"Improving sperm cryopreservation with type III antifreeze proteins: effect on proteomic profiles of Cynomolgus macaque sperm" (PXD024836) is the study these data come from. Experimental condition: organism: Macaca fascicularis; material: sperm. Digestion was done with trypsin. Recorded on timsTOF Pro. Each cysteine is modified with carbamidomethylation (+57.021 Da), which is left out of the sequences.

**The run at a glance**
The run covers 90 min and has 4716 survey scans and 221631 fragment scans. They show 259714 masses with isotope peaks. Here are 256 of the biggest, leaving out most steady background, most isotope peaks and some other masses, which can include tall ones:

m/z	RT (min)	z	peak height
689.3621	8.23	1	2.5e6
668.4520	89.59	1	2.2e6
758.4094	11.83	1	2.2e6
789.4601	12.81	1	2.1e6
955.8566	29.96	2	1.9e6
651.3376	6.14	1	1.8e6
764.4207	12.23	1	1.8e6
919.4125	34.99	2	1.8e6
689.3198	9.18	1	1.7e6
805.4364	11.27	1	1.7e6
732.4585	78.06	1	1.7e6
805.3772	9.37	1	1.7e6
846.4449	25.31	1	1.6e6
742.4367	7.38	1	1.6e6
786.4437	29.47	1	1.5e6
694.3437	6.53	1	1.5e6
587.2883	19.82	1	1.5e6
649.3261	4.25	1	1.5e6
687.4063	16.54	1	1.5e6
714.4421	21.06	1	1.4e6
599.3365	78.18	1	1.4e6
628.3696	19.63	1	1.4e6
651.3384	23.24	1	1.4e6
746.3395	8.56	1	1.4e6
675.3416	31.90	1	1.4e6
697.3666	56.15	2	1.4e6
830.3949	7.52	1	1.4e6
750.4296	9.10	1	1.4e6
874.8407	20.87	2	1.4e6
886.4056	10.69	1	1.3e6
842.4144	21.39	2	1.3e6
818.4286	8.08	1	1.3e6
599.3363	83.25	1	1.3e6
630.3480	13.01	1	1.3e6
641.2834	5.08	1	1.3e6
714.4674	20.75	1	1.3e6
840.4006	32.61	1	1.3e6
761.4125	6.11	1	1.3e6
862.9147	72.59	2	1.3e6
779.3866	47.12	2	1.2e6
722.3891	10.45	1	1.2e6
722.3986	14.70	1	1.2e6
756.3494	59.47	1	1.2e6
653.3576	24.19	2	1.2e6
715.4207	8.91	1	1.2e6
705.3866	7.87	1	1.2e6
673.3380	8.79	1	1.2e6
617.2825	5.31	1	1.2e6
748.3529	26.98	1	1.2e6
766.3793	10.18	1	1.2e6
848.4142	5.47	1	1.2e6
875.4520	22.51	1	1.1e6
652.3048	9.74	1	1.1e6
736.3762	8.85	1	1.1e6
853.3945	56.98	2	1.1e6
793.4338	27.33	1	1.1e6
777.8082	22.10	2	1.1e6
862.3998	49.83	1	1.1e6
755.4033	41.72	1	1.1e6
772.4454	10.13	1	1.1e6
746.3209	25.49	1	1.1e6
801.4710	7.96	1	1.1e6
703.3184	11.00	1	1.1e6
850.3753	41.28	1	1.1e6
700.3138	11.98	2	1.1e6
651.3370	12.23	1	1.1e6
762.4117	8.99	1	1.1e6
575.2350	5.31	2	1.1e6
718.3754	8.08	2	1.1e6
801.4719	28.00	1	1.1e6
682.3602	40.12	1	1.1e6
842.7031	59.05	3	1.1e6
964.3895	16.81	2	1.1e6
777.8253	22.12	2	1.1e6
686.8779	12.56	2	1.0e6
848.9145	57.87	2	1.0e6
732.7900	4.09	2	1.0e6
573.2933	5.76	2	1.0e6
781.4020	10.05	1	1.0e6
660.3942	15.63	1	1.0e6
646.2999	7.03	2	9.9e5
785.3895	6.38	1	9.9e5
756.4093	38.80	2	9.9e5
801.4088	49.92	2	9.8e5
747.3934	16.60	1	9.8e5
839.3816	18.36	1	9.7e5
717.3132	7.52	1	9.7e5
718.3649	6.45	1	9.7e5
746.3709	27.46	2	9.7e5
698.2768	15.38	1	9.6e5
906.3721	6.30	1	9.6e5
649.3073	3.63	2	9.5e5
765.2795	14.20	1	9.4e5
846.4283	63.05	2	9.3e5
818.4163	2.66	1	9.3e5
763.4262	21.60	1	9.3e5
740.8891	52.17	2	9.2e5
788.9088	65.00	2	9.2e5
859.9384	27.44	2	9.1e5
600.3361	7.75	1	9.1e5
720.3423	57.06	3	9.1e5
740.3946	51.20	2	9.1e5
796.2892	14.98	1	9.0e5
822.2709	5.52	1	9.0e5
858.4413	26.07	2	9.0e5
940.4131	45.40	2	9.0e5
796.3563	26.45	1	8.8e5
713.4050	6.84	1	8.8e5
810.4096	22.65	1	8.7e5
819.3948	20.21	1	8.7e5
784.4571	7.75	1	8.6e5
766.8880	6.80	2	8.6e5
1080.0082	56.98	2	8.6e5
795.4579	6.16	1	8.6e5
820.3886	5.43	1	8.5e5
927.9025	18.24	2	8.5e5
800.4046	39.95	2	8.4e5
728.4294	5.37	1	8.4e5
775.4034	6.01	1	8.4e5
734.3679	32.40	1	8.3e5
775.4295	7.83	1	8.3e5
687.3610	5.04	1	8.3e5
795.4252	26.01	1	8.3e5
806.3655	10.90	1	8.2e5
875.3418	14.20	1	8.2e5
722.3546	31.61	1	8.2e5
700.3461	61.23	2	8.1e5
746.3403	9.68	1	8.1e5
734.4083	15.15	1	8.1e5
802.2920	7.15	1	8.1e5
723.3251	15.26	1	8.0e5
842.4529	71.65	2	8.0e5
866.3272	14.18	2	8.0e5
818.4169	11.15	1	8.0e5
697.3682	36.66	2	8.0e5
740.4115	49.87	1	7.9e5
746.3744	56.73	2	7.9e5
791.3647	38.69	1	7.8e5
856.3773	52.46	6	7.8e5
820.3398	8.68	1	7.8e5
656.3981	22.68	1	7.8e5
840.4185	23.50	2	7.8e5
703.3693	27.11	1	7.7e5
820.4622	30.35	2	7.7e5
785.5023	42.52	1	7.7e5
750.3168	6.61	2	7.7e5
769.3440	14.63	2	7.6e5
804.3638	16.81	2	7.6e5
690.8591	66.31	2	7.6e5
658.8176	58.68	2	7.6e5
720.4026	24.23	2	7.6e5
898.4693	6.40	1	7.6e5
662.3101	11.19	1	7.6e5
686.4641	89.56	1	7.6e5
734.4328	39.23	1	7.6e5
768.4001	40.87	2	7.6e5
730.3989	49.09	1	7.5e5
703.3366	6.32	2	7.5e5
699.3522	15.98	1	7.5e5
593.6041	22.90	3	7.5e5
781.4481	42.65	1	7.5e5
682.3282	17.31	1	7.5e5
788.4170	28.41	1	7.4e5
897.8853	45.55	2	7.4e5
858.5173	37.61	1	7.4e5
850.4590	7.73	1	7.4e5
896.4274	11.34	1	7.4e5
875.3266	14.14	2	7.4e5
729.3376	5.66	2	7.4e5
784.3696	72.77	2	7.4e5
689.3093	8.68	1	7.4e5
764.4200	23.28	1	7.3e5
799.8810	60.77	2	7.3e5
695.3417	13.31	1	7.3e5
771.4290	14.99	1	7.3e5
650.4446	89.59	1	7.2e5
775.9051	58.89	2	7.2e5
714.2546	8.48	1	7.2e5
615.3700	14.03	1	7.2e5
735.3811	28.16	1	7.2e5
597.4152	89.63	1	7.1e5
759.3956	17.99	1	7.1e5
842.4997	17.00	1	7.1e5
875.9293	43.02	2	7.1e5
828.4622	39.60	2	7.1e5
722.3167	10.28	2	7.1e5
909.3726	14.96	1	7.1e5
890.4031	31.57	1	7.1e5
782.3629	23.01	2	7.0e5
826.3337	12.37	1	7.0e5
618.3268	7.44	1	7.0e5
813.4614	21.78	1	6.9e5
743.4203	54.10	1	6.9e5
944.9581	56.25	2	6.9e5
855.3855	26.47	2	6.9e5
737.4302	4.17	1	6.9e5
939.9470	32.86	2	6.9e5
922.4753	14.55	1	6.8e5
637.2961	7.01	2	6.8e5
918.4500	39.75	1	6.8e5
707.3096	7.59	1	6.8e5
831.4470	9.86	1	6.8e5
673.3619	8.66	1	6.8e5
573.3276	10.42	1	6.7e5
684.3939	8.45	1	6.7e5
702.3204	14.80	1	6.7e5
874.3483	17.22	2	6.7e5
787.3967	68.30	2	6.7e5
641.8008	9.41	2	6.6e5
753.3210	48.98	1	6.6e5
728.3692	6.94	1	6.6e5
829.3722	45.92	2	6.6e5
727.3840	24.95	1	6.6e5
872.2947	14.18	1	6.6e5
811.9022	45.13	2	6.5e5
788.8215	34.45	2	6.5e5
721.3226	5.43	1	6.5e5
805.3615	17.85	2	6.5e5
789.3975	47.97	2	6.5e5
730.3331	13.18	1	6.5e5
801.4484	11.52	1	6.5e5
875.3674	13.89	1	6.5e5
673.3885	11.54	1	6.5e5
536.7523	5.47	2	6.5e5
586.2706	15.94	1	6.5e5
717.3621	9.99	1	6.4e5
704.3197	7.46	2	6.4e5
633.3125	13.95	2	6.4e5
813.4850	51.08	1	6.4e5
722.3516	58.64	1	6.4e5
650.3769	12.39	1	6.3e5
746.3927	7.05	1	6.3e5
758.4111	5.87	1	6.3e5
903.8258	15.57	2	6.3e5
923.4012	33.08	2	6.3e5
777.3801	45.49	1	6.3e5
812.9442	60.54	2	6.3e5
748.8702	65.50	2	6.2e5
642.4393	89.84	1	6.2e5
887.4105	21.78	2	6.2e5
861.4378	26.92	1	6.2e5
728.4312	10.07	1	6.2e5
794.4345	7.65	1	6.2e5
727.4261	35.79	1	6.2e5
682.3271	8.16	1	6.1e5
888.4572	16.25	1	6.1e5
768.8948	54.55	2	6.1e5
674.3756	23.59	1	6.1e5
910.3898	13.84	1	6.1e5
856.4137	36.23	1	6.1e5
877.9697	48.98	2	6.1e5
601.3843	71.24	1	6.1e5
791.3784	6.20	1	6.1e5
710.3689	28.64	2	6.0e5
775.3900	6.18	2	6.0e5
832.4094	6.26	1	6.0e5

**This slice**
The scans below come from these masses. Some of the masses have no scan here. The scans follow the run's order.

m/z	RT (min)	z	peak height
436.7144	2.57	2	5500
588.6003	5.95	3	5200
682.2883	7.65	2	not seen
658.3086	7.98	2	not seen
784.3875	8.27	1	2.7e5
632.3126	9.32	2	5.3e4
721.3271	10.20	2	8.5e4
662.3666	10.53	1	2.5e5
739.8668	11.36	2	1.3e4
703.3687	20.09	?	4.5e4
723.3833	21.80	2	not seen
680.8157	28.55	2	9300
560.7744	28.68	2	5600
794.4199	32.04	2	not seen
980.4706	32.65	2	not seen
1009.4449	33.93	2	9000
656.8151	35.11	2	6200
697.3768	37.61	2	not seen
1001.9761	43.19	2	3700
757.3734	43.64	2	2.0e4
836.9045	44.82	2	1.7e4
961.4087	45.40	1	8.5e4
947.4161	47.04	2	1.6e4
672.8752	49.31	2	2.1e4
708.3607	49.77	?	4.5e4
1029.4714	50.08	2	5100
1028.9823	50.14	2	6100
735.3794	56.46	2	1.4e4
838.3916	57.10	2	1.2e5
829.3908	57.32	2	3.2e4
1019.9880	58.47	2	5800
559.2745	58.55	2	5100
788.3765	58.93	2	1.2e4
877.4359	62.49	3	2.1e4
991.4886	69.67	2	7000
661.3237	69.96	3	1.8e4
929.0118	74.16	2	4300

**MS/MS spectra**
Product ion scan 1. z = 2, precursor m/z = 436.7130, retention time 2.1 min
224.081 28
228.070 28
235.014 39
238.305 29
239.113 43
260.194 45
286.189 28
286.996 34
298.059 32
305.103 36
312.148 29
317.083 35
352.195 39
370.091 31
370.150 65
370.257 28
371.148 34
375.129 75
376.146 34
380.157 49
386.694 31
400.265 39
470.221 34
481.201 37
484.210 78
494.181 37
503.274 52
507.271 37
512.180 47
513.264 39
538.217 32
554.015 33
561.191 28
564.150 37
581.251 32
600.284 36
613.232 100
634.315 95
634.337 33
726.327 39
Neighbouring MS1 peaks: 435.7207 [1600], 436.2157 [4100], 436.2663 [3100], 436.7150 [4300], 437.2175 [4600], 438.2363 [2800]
What each peak is:
ion	m/z
y2 +LK	260.194
y4 +QD	503.274
y5 +M	634.315
b2 +TH	239.113
b3 +M	370.150
b5 +QD	613.232
int(MQD)	375.129
Proposed peptide: THMQDLK (possible)

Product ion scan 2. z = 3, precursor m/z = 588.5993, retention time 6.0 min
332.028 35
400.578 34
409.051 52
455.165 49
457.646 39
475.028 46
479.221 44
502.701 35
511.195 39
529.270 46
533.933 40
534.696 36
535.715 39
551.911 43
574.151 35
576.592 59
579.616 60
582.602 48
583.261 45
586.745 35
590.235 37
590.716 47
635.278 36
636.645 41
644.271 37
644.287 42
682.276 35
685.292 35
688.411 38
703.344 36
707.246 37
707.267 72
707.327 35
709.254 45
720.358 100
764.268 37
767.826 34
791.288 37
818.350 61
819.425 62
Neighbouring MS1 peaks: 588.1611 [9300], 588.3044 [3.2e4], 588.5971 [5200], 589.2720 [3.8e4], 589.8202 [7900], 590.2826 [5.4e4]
What each peak is:
ion	m/z
y4	479.221
y6 +QL	720.358
y7 +V	819.425
y9 2+ +TH	529.270
y13 2+	767.826
y14 2+ +T	818.350
b6	707.267
b10 2+	586.745
y6-NH3	703.344
b7-NH3	791.288
b12-NH3 2+	685.292
precursor-H2O 3+	582.602
Proposed peptide: KTDCSDTHVQLTCAK (confident)

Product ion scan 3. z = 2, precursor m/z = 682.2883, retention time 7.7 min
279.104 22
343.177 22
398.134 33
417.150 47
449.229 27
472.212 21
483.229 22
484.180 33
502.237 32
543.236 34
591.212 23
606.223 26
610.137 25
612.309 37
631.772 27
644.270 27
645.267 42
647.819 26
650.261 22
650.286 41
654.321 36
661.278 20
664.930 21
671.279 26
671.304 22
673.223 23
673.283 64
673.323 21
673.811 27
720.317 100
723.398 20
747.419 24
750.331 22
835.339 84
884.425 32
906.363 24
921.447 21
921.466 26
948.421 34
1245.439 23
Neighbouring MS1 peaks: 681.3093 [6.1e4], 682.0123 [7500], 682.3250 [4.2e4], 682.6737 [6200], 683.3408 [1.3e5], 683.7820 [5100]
What each peak is:
ion	m/z
y6	720.317
y7 +D	835.339
y8 +L	948.421
b5	644.270
precursor-H2O 2+	673.283
Proposed peptide: YDHLDPAEM[Oxidation]EK (probable)

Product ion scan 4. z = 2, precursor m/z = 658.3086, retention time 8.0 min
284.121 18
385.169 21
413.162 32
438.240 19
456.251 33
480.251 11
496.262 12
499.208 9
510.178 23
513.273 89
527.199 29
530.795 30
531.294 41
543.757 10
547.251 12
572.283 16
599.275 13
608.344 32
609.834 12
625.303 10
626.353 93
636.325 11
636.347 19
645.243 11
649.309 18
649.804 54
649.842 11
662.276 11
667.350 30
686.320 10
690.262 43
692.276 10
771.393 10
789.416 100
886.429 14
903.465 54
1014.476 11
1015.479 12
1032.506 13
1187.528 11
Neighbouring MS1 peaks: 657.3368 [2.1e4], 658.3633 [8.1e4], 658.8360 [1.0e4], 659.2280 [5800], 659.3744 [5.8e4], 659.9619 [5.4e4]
What each peak is:
ion	m/z
y4	456.251
y5 +G	513.273
y6 +L	626.353
y7 +Y	789.416
y8 +N	903.465
y9 +E	1032.506
b3 +[Glu->pyro-Glu]-ETA	284.121
b4 +E	413.162
b5 +N	527.199
b6 +Y	690.262
y4-H2O	438.240
y6-H2O	608.344
y8-NH3	886.429
y9-NH3	1015.479
y10-NH3 2+	543.757
b5-NH3	510.178
a4	385.169
a5	499.208
a6	662.276
precursor-H2O 2+	649.309
precursor-NH3 2+	649.804
Proposed peptide: [Glu->pyro-Glu]-ETAENYLGHTAK (likely)

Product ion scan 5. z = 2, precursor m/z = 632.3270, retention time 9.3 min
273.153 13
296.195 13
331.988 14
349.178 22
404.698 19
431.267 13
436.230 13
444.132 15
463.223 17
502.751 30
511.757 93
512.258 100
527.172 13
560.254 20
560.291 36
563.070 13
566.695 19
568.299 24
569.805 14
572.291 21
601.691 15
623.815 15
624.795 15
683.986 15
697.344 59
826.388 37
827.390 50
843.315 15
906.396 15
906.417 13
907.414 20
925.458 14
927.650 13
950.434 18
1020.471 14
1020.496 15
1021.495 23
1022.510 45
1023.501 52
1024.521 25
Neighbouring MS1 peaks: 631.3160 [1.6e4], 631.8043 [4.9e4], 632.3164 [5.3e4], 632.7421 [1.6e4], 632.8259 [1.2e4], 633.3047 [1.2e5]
What each peak is:
ion	m/z
y4	560.291
y5 +H	697.344
y5 2+	349.178
y6 +E	826.388
y7 +V	925.458
y8 +P	1022.510
y8 2+	511.757
y9 2+ +L	568.299
y6-H2O 2+	404.698
y8-H2O 2+	502.751
precursor-NH3 2+	623.815
int(PVEH)	463.223
y8 2+ isotope	512.258
Proposed peptide: AGLPVEHHTFR (confident)

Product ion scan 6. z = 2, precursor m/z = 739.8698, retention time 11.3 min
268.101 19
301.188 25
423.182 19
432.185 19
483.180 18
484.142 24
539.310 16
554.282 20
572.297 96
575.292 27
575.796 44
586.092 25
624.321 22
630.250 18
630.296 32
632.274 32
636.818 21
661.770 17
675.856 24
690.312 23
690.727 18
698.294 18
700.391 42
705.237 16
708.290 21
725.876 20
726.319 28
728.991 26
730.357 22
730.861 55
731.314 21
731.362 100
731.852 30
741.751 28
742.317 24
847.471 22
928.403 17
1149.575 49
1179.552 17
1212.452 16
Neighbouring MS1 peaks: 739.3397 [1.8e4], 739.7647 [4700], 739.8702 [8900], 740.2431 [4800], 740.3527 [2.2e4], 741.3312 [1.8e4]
What each peak is:
ion	m/z
y3 +PGK	301.188
y6 +PSS	572.297
y7 +K	700.391
y11	1149.575
y11 2+	575.292
y6-H2O	554.282
precursor-H2O 2+	730.861
precursor-NH3 2+	731.362
Proposed peptide: ESISNTFKPSSPGK (probable)

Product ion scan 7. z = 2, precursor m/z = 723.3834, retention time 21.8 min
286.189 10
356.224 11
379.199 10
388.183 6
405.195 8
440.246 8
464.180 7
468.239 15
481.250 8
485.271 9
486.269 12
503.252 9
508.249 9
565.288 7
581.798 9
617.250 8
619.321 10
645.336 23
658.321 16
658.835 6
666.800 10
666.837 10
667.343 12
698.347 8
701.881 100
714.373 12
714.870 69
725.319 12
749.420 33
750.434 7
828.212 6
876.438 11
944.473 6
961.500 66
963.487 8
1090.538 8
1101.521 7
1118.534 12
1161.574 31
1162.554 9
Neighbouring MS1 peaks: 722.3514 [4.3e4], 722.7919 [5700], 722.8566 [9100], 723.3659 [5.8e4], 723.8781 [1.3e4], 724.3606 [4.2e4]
What each peak is:
ion	m/z
y3 +GFR	379.199
y4 +E	508.249
y6 +KI	749.420
y8 +PD	961.500
y8 2+	481.250
y9 +E	1090.538
y10 +A	1161.574
y11 2+ +K[Carbamyl]	666.837
b3 +IK[Carbamyl]A	356.224
b4 +E	485.271
y8-NH3	944.473
y11-NH3 2+	658.321
b4-NH3	468.239
b5-NH3	565.288
precursor-H2O 2+	714.373
precursor-NH3 2+	714.870
y11 2+ isotope	667.343
Proposed peptide: IK[Carbamyl]AEPDKIEGFR (possible); [Carbamyl]-IKAEPDKIEGFR (unlikely)
Too few site-determining ions to place the modification firmly.

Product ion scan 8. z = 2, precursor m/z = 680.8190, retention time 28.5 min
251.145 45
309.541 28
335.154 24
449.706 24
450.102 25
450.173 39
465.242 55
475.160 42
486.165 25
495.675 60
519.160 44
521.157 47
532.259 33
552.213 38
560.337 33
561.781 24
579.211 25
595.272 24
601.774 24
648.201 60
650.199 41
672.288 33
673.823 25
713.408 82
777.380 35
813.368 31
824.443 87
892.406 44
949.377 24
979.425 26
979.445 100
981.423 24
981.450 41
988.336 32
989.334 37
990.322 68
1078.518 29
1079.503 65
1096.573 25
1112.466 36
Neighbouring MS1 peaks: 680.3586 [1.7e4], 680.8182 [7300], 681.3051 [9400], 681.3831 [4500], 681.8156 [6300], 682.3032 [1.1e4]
What each peak is:
ion	m/z
y2 +CR	335.154
y3 +D	450.173
y6 +TLL	777.380
y7 +D	892.406
y8 +S	979.445
y9 +V	1078.518
y10-NH3 2+	595.272
Proposed peptide: GPQVSDTLLDCR (confident)

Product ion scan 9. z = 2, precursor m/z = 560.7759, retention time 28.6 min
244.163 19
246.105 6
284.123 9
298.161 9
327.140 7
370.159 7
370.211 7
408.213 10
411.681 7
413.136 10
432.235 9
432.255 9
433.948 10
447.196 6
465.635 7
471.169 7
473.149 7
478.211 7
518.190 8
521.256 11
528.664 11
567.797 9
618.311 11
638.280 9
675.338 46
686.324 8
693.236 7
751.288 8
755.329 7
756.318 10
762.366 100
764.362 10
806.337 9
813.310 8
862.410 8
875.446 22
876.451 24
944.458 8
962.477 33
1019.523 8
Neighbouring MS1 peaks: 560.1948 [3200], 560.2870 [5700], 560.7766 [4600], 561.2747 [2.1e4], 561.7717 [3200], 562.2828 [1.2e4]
What each peak is:
ion	m/z
y2 +PK	244.163
y4 +TS	432.235
y5 +W	618.311
y6 +G	675.338
y7 +S	762.366
y8 +L	875.446
y9 +S	962.477
b3 +TGS	246.105
y9-H2O	944.458
y8 isotope	876.451
Proposed peptide: TGSLSGWTSPK (confident)

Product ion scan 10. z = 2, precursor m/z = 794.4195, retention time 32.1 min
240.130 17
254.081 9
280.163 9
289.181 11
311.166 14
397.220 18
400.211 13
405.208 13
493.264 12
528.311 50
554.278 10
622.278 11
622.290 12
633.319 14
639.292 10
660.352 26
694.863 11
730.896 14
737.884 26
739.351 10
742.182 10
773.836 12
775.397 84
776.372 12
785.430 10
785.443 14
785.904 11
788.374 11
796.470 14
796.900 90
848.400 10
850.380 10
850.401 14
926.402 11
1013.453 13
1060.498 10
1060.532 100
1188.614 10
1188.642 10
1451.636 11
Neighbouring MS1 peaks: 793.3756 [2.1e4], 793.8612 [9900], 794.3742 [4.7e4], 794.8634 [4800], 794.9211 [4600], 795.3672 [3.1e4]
What each peak is:
ion	m/z
y5	622.290
y7 +LD	850.401
y9 +PL	1060.532
y10 +K	1188.642
y13 2+ +SAQ	737.884
b4	400.211
b5 +K	528.311
precursor-H2O 2+	785.430
precursor-NH3 2+	785.904
int(PLLDD)	554.278
Proposed peptide: LSAQKPLLDDGQFR (probable)

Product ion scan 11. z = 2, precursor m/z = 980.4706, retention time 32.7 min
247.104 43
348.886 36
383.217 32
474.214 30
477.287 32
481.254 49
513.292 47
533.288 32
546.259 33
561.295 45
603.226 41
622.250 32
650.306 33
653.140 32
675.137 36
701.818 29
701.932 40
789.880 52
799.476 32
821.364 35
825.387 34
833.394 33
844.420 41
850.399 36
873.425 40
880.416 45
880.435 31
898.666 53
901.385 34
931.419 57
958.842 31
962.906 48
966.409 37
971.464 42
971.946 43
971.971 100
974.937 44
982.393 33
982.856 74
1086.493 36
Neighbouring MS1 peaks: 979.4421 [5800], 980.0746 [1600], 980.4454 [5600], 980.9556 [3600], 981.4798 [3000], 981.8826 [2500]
What each peak is:
ion	m/z
y5	533.288
y8 +TSE	850.399
b8	880.435
y8-NH3	833.394
precursor-H2O 2+	971.464
precursor-NH3 2+	971.971
Proposed peptide: KSTGYETLMVTSEDGITK (possible)

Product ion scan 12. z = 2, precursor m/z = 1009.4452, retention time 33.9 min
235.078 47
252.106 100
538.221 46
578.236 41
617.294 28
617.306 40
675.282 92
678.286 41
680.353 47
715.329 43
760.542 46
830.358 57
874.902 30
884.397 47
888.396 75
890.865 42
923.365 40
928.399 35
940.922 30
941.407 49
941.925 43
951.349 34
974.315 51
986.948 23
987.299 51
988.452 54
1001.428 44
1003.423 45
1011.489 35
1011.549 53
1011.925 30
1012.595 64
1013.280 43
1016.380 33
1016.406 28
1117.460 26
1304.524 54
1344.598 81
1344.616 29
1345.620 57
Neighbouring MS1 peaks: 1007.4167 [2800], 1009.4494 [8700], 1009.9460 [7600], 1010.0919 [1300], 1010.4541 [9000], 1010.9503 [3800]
What each peak is:
ion	m/z
y5	617.306
y16 2+	940.922
b2 +HN	252.106
b5 +PYY	675.282
b8 +PED	1016.406
b9 +T	1117.460
b15 2+	888.396
y15-H2O 2+	874.902
b2-NH3	235.078
b14-NH3 2+	830.358
Proposed peptide: HNPYYPEDTGQVFQVSH (probable)

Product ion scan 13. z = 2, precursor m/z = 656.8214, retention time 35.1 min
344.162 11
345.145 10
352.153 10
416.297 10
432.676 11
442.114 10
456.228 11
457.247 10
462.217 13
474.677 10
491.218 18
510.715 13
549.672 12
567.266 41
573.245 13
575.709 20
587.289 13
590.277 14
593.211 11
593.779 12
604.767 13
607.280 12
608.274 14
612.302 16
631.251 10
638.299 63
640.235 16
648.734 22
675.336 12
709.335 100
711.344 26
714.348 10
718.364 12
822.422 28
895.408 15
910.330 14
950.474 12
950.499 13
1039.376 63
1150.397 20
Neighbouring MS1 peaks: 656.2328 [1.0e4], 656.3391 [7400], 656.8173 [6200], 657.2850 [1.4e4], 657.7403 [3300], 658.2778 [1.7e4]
What each peak is:
ion	m/z
y5	567.266
y6 +A	638.299
y7 +A	709.335
y8 +L	822.422
y9 +Q	950.474
b4	491.218
b6 +LA	675.336
Proposed peptide: FSQQLAAGGMFR (probable)

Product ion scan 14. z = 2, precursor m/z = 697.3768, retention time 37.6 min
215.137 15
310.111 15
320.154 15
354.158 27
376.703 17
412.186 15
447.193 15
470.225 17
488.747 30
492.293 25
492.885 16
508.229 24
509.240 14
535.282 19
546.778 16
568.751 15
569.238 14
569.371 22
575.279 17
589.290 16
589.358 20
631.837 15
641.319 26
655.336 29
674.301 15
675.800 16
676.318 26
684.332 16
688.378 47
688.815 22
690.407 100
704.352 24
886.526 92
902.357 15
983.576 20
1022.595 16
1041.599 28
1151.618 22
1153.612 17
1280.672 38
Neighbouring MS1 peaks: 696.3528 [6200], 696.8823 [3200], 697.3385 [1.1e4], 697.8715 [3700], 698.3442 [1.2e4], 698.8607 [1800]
What each peak is:
ion	m/z
y5	589.358
y6 +T	690.407
y8 +PV	886.526
y9 +P	983.576
y9 2+	492.293
y12 +EE[Dehydrated]G	1280.672
b3 +LEE[Dehydrated]	354.158
b5 +GP	508.229
b7 +PV	704.352
y10-H2O	1022.595
y12-H2O 2+	631.837
a2	215.137
precursor-H2O 2+	688.378
Proposed peptide: LEE[Dehydrated]GPPVTTVLTR (unlikely); LE[Dehydrated]EGPPVTTVLTR (unlikely)
Too few site-determining ions to place the modification firmly.

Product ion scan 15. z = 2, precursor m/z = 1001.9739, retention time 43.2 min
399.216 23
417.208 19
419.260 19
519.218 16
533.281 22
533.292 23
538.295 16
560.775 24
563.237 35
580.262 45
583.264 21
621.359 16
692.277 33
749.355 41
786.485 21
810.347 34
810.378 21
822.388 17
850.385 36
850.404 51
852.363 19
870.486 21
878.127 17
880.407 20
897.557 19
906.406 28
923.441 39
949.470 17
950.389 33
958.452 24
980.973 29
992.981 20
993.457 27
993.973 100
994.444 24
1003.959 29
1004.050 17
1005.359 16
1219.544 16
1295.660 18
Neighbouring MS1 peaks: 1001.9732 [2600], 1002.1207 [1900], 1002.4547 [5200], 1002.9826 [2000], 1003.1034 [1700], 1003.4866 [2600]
What each peak is:
ion	m/z
y5	533.292
y7 +SE	749.355
y8 +T	850.404
y9 +V	949.470
y15 2+	822.388
b4	417.208
b5 +Y	580.262
b7 +ET	810.378
b8 +L	923.441
b5-NH3	563.237
b6-NH3	692.277
b8-NH3	906.406
precursor-H2O 2+	992.981
precursor-NH3 2+	993.457
Proposed peptide: K[Carbamyl]STGYETLMVTSEDGITK (probable)

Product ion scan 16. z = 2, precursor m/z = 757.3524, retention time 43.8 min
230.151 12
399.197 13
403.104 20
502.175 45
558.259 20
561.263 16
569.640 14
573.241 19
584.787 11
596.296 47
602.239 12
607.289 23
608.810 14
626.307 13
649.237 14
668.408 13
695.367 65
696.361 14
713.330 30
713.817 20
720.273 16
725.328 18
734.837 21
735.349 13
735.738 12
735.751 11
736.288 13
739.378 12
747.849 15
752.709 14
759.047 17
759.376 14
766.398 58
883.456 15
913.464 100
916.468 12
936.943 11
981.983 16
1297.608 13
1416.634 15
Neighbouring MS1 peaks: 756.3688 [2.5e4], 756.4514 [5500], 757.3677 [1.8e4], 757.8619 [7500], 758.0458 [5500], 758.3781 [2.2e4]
What each peak is:
ion	m/z
y5	596.296
y6 +V	695.367
y7 +A	766.398
y8 +F	913.464
b5	502.175
y2-H2O	230.151
int(DGN[Deamidated]D)	403.104
Proposed peptide: VDGN[Deamidated]DVFAVYNATK (likely)

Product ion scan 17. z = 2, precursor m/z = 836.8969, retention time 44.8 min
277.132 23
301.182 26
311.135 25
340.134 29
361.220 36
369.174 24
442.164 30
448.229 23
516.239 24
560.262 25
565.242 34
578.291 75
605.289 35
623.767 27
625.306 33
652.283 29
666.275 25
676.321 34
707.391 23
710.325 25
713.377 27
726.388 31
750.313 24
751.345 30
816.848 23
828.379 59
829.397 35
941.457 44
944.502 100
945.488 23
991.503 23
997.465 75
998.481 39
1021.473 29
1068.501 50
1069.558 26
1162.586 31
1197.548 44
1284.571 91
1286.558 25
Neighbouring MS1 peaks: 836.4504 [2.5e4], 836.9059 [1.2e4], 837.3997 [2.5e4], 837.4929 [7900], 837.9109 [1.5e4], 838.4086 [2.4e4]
What each peak is:
ion	m/z
y5	578.291
y9	997.465
y10 +A	1068.501
y11 +E	1197.548
y12 +S	1284.571
b6	605.289
b7 +A	676.321
precursor-NH3 2+	828.379
Proposed peptide: AFGLSEAGFNTACVTK (probable)

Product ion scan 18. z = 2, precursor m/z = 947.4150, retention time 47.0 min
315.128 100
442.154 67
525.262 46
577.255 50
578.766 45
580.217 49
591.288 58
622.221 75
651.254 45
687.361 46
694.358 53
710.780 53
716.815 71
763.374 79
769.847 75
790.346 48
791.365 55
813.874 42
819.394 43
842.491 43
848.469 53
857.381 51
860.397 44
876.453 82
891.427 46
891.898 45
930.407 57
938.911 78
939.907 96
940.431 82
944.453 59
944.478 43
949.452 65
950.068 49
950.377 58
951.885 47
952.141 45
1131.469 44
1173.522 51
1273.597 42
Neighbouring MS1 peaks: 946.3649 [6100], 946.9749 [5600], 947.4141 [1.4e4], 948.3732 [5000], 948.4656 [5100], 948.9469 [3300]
What each peak is:
ion	m/z
y5	591.288
y7 +AT	763.374
y8 +L	876.453
y10 +CH	1173.522
y12 2+ +CV	716.815
y13 2+ +F	790.346
b3 +AEN	315.128
b5 +FC	622.221
b9	1131.469
y10-NH3 2+	578.766
precursor-NH3 2+	938.911
Proposed peptide: AENFCVCHLATGDMLR (probable)

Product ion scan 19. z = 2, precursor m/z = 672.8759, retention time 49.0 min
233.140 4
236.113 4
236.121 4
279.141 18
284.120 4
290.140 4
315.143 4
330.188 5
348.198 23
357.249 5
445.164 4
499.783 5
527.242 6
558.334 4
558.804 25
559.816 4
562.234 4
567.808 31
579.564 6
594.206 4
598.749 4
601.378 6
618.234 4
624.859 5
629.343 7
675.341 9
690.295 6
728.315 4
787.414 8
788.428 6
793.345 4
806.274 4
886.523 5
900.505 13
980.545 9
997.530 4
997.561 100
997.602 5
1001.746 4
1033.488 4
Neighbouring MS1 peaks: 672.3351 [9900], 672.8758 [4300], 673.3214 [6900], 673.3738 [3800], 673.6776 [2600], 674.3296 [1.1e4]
What each peak is:
ion	m/z
y2 +DR	290.140
y7	787.414
y8 +I	900.505
y9 +P	997.561
y10 2+ +H	567.808
b3 +PIH	348.198
b5 +PI	558.334
y4-NH3	445.164
y9-NH3	980.545
y10-H2O 2+	558.804
b3-H2O	330.188
Proposed peptide: PIHPIIIVGDDR (probable)

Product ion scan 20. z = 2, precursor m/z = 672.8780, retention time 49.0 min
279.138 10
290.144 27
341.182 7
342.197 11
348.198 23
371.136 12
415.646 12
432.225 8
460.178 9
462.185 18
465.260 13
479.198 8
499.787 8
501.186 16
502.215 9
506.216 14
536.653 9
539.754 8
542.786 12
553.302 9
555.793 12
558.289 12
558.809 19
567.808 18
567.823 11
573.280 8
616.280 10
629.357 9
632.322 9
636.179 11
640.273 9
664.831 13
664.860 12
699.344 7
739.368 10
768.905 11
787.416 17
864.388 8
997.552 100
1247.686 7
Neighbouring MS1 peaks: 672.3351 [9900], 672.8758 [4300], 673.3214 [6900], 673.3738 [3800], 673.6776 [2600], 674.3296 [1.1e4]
The same precursor as scan 19 and at about the same time. Shared peaks include that scan's b3, y2, y7, y9 and y10 2+.
What each peak is:
ion	m/z
y2 +DR	290.144
y4 +GD	462.185
y7 +IIV	787.416
y9 +PI	997.552
y10 2+ +H	567.808
y11 +I	1247.686
b3 +PIH	348.198
y10-H2O 2+	558.809
Proposed peptide: PIHPIIIVGDDR (probable)

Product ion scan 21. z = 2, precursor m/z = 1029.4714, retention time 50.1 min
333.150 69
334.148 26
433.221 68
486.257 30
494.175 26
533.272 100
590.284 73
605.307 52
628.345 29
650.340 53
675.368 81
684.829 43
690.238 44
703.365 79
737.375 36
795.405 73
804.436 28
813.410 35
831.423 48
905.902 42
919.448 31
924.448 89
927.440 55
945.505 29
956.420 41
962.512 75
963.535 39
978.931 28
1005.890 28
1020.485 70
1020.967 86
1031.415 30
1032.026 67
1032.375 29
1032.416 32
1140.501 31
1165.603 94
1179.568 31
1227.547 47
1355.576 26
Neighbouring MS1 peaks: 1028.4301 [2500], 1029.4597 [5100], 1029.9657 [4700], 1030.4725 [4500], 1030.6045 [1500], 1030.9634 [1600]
What each peak is: no ion series assigned
Proposed peptide: no reliable match

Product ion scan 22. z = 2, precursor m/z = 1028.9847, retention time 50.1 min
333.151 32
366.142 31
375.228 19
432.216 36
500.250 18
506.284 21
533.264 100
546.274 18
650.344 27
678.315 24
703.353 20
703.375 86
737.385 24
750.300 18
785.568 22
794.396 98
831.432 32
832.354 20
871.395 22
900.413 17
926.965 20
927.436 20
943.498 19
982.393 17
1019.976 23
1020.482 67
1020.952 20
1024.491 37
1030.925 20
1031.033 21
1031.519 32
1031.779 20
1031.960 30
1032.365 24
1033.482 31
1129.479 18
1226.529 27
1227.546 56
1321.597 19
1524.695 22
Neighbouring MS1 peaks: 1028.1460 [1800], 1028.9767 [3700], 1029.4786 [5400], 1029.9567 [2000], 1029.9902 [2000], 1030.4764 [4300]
What each peak is:
ion	m/z
y3 +DLK	375.228
y5 +FQ	650.344
y6 +S	737.385
y7 +G	794.396
y9 +TE	1024.491
y11 +SD	1226.529
y14 +GLQ	1524.695
y17 2+ +QVT	926.965
b3 +GFQ	333.151
b4 +V	432.216
b5 +T	533.264
b7 +GL	703.375
b8 +Q	831.432
b10 +SD	1033.482
precursor-H2O 2+	1019.976
precursor-NH3 2+	1020.482
Proposed peptide: GFQVTGLQSDTEGSFQDLK (confident)

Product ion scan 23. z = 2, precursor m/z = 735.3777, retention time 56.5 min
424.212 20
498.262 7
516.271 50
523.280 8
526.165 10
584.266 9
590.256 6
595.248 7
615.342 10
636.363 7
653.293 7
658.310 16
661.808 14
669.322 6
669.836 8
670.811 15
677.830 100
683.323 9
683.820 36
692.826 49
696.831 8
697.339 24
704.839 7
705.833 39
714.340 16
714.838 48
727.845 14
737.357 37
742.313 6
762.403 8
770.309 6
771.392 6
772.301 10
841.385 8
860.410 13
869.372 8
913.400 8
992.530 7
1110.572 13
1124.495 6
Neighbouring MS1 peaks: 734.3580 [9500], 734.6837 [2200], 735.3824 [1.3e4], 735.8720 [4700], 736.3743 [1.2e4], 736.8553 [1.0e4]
What each peak is:
ion	m/z
y3 +YNK	424.212
y4 +V	523.280
y5 +L	636.363
y8 +NEL	992.530
Proposed peptide: FTTQNELLVYNK (likely)

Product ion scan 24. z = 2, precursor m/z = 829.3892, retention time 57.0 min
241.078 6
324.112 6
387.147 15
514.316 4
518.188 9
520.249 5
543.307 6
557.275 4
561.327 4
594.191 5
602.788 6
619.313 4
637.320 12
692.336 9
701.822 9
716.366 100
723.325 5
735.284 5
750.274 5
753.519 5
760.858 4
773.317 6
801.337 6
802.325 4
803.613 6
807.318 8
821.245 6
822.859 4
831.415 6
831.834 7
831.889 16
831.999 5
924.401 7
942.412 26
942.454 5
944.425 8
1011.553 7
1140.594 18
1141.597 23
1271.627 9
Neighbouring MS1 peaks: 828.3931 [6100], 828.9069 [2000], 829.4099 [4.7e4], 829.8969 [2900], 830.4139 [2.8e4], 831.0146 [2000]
What each peak is:
ion	m/z
y4	520.249
y5 +V	619.313
y6 +P	716.366
y9 +T[Dehydrated]VI	1011.553
y10 +E	1140.594
y11 +M	1271.627
b4	387.147
b5 +M	518.188
b9	942.412
b9-H2O	924.401
y10 isotope	1141.597
Proposed peptide: GAEEMET[Dehydrated]VIPVDVMR (unlikely)

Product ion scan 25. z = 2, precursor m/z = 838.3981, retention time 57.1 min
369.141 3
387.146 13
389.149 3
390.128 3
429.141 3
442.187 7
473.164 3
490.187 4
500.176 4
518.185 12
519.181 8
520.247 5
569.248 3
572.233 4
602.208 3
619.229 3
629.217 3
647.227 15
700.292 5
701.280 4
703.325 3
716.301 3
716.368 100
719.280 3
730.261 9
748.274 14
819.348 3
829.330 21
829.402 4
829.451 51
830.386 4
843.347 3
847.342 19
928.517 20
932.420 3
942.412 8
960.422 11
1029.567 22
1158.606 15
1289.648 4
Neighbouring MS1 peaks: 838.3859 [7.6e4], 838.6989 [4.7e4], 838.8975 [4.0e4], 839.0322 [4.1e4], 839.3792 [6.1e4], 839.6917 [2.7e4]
What each peak is:
ion	m/z
y4	520.247
y6 +PV	716.368
y7 +I	829.451
y8 +V	928.517
y9 +T	1029.567
y10 +E	1158.606
y11 +M	1289.648
b4	387.146
b5 +M	518.185
b6 +E	647.227
b7 +T	748.274
b8 +V	847.342
b9 +I	960.422
b5-H2O	500.176
b6-H2O	629.217
b7-H2O	730.261
b8-H2O	829.330
b9-H2O	942.412
a6	619.229
a8	819.348
int(EEM)	390.128
Proposed peptide: GAEEMETVIPVDVMR (confident)

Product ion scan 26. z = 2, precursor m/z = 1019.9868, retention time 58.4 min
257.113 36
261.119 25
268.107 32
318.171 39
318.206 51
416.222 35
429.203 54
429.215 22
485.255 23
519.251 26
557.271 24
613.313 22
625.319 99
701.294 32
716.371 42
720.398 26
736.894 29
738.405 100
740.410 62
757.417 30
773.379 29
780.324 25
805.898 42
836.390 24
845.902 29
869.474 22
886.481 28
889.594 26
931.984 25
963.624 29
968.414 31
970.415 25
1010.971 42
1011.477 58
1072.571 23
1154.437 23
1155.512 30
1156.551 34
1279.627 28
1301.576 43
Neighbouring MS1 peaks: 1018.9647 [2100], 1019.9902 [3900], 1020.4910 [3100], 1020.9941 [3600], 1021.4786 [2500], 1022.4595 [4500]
What each peak is:
ion	m/z
y9	968.414
y12 +FSV	1301.576
y15 2+ +PVL	805.898
b4	429.215
b6 +PV	625.319
b7 +L	738.405
b7-H2O	720.398
precursor-H2O 2+	1010.971
precursor-NH3 2+	1011.477
Proposed peptide: TAQQPVLFSVMNSSEAAMK (possible)

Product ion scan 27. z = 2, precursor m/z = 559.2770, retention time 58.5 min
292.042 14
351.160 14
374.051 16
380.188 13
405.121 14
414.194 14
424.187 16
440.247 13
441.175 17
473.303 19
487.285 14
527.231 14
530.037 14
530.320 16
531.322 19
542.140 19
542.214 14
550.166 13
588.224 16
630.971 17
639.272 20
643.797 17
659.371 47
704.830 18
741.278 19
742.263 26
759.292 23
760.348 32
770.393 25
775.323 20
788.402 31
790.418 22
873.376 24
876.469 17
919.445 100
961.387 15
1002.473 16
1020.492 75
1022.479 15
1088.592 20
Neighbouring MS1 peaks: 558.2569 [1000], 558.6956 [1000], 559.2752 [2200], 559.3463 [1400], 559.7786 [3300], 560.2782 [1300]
What each peak is:
ion	m/z
y4	473.303
y5 +G	530.320
y6 +E	659.371
y7 +E	788.402
y8 +M	919.445
y9 +T	1020.492
b5	588.224
b7 +GN	759.292
y7-H2O	770.393
y9-H2O	1002.473
b4-H2O	441.175
b7-H2O	741.278
b7-NH3	742.263
int(EGNI)	414.194
Proposed peptide: PTMEEGNIVK (confident)

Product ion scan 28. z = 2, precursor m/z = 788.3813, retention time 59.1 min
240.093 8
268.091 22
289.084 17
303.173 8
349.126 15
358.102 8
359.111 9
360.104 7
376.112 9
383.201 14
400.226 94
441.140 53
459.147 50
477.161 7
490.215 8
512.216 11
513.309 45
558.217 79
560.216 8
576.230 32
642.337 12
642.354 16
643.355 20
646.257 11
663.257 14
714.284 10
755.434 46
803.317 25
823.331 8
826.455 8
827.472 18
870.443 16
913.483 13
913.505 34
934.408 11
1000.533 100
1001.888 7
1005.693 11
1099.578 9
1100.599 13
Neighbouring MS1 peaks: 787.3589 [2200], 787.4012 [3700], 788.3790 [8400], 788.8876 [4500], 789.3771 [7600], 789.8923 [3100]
What each peak is:
ion	m/z
y2 +QR	303.173
y3 +P	400.226
y4 +L	513.309
y5 +E	642.354
y6 +L	755.434
y7 +A	826.455
y8 +S	913.505
y9 +S	1000.533
b2 +[Acetyl]-MD	289.084
b3 +S	376.112
b4 +T	477.161
b5 +V	576.230
b6 +S	663.257
b9 +SAL	934.408
y3-NH3	383.201
b3-H2O	358.102
b4-H2O	459.147
b5-H2O	558.217
b8-H2O	803.317
Proposed peptide: [Acetyl]-MDSTVSSALELPQR (confident)

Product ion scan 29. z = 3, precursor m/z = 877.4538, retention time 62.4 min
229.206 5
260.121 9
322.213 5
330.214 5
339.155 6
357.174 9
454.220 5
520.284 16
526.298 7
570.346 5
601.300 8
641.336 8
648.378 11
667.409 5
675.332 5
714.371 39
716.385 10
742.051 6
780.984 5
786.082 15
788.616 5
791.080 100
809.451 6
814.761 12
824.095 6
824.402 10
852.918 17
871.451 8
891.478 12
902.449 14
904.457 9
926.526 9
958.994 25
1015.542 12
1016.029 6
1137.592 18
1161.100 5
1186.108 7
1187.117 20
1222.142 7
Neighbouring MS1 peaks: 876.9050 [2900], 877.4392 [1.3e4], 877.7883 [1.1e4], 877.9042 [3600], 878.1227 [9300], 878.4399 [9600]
What each peak is:
ion	m/z
y5	520.284
y6 +K	648.378
y8 +GW	891.478
y15 2+	824.402
y16 2+ +G	852.918
y17 2+ +V	902.449
y18 2+ +L	958.994
y19 2+ +I	1015.542
y21 2+ +PF	1137.592
y22 2+ +P	1186.108
y22 3+	791.080
y23 3+ +A	814.761
b3 +TSA	260.121
b4 +P	357.174
b5 +P	454.220
b6 +F	601.300
b7 +I	714.371
b9 +LV	926.526
b22 2+	1161.100
b8-H2O	809.451
precursor-H2O 3+	871.451
int(PPFILV)	667.409
Proposed peptide: TSAPPFILVGSNVQEAQGWKPLPGH (probable)

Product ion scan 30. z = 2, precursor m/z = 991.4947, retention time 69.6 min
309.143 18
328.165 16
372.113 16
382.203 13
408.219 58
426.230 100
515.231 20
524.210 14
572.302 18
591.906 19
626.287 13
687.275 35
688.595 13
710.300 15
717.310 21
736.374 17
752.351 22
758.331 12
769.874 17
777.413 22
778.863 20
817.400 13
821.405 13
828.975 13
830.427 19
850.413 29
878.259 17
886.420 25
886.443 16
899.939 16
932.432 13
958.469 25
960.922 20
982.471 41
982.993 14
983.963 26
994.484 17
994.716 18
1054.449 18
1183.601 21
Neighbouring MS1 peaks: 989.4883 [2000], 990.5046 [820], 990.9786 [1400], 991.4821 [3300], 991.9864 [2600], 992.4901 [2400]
What each peak is:
ion	m/z
y7	777.413
b5	426.230
b9	886.420
y14-H2O 2+	769.874
b5-H2O	408.219
precursor-NH3 2+	982.993
Proposed peptide: PGATVPTDFATFPSSAFLR (unlikely)

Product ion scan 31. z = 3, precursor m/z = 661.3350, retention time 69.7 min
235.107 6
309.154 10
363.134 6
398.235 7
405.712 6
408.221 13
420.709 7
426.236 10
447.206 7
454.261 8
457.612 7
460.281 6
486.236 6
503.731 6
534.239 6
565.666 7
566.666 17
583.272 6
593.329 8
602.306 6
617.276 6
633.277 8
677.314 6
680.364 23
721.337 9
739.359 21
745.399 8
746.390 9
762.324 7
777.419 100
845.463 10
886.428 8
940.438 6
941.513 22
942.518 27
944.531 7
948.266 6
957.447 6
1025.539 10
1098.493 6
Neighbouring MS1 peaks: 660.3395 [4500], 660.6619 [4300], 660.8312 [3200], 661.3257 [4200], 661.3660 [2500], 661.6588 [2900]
What each peak is:
ion	m/z
y5	593.329
y6 +S	680.364
y7 +P	777.419
y9 +TF	1025.539
b5	426.236
b8 +PTD	739.359
b9 +F	886.428
b4-H2O	309.154
b5-H2O	408.221
b8-H2O	721.337
a5	398.235
Proposed peptide: PGATVPTDFATFPSSAFLR (probable)

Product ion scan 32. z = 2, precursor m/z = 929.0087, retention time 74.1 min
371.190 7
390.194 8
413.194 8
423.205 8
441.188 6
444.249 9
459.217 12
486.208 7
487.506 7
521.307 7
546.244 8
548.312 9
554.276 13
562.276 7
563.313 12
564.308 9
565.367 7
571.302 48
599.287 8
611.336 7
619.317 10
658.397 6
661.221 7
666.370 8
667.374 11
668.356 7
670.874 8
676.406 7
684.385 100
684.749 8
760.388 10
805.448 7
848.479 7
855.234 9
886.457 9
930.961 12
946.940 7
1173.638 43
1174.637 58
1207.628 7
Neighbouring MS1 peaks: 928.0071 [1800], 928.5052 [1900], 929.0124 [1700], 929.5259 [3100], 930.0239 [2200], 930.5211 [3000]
What each peak is:
ion	m/z
y5	563.313
y11	1173.638
b5	571.302
b6 +I	684.385
b5-NH3	554.276
b6-H2O	666.370
int(EIQ)	371.190
int(PISAEL)	611.336
y11 isotope	1174.637
Proposed peptide: LSEIQIPISAELPAFTK (probable)

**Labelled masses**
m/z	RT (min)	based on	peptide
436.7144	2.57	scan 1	THMQDLK (only a guess)
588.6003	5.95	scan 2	KTDCSDTHVQLTCAK
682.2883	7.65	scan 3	YDHLDPAEM[Oxidation]EK
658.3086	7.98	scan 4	[Glu->pyro-Glu]-ETAENYLGHTAK (uncertain)
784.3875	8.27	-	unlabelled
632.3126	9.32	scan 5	AGLPVEHHTFR
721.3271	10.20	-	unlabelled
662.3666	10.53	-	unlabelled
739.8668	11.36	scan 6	ESISNTFKPSSPGK
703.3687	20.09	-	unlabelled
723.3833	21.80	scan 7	IK[Carbamyl]AEPDKIEGFR (site uncertain)
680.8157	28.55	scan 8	GPQVSDTLLDCR
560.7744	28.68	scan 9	TGSLSGWTSPK
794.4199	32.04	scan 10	LSAQKPLLDDGQFR
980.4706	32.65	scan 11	KSTGYETLMVTSEDGITK (uncertain)
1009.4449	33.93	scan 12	HNPYYPEDTGQVFQVSH
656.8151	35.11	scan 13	FSQQLAAGGMFR
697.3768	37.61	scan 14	LEE[Dehydrated]GPPVTTVLTR (only a guess)
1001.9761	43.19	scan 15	K[Carbamyl]STGYETLMVTSEDGITK
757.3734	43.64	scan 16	VDGN[Deamidated]DVFAVYNATK (uncertain)
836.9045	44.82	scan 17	AFGLSEAGFNTACVTK
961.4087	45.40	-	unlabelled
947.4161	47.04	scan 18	AENFCVCHLATGDMLR
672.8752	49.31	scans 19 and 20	PIHPIIIVGDDR
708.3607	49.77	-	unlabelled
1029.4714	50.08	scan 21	unlabelled
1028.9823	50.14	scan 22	GFQVTGLQSDTEGSFQDLK
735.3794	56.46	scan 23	FTTQNELLVYNK (uncertain)
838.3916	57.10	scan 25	GAEEMETVIPVDVMR
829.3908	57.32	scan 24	GAEEMET[Dehydrated]VIPVDVMR (only a guess)
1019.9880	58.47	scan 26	TAQQPVLFSVMNSSEAAMK (uncertain)
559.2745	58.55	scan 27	PTMEEGNIVK
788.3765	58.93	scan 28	[Acetyl]-MDSTVSSALELPQR
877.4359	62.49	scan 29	TSAPPFILVGSNVQEAQGWKPLPGH
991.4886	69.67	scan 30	PGATVPTDFATFPSSAFLR (only a guess)
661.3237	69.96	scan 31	PGATVPTDFATFPSSAFLR
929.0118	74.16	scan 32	LSEIQIPISAELPAFTK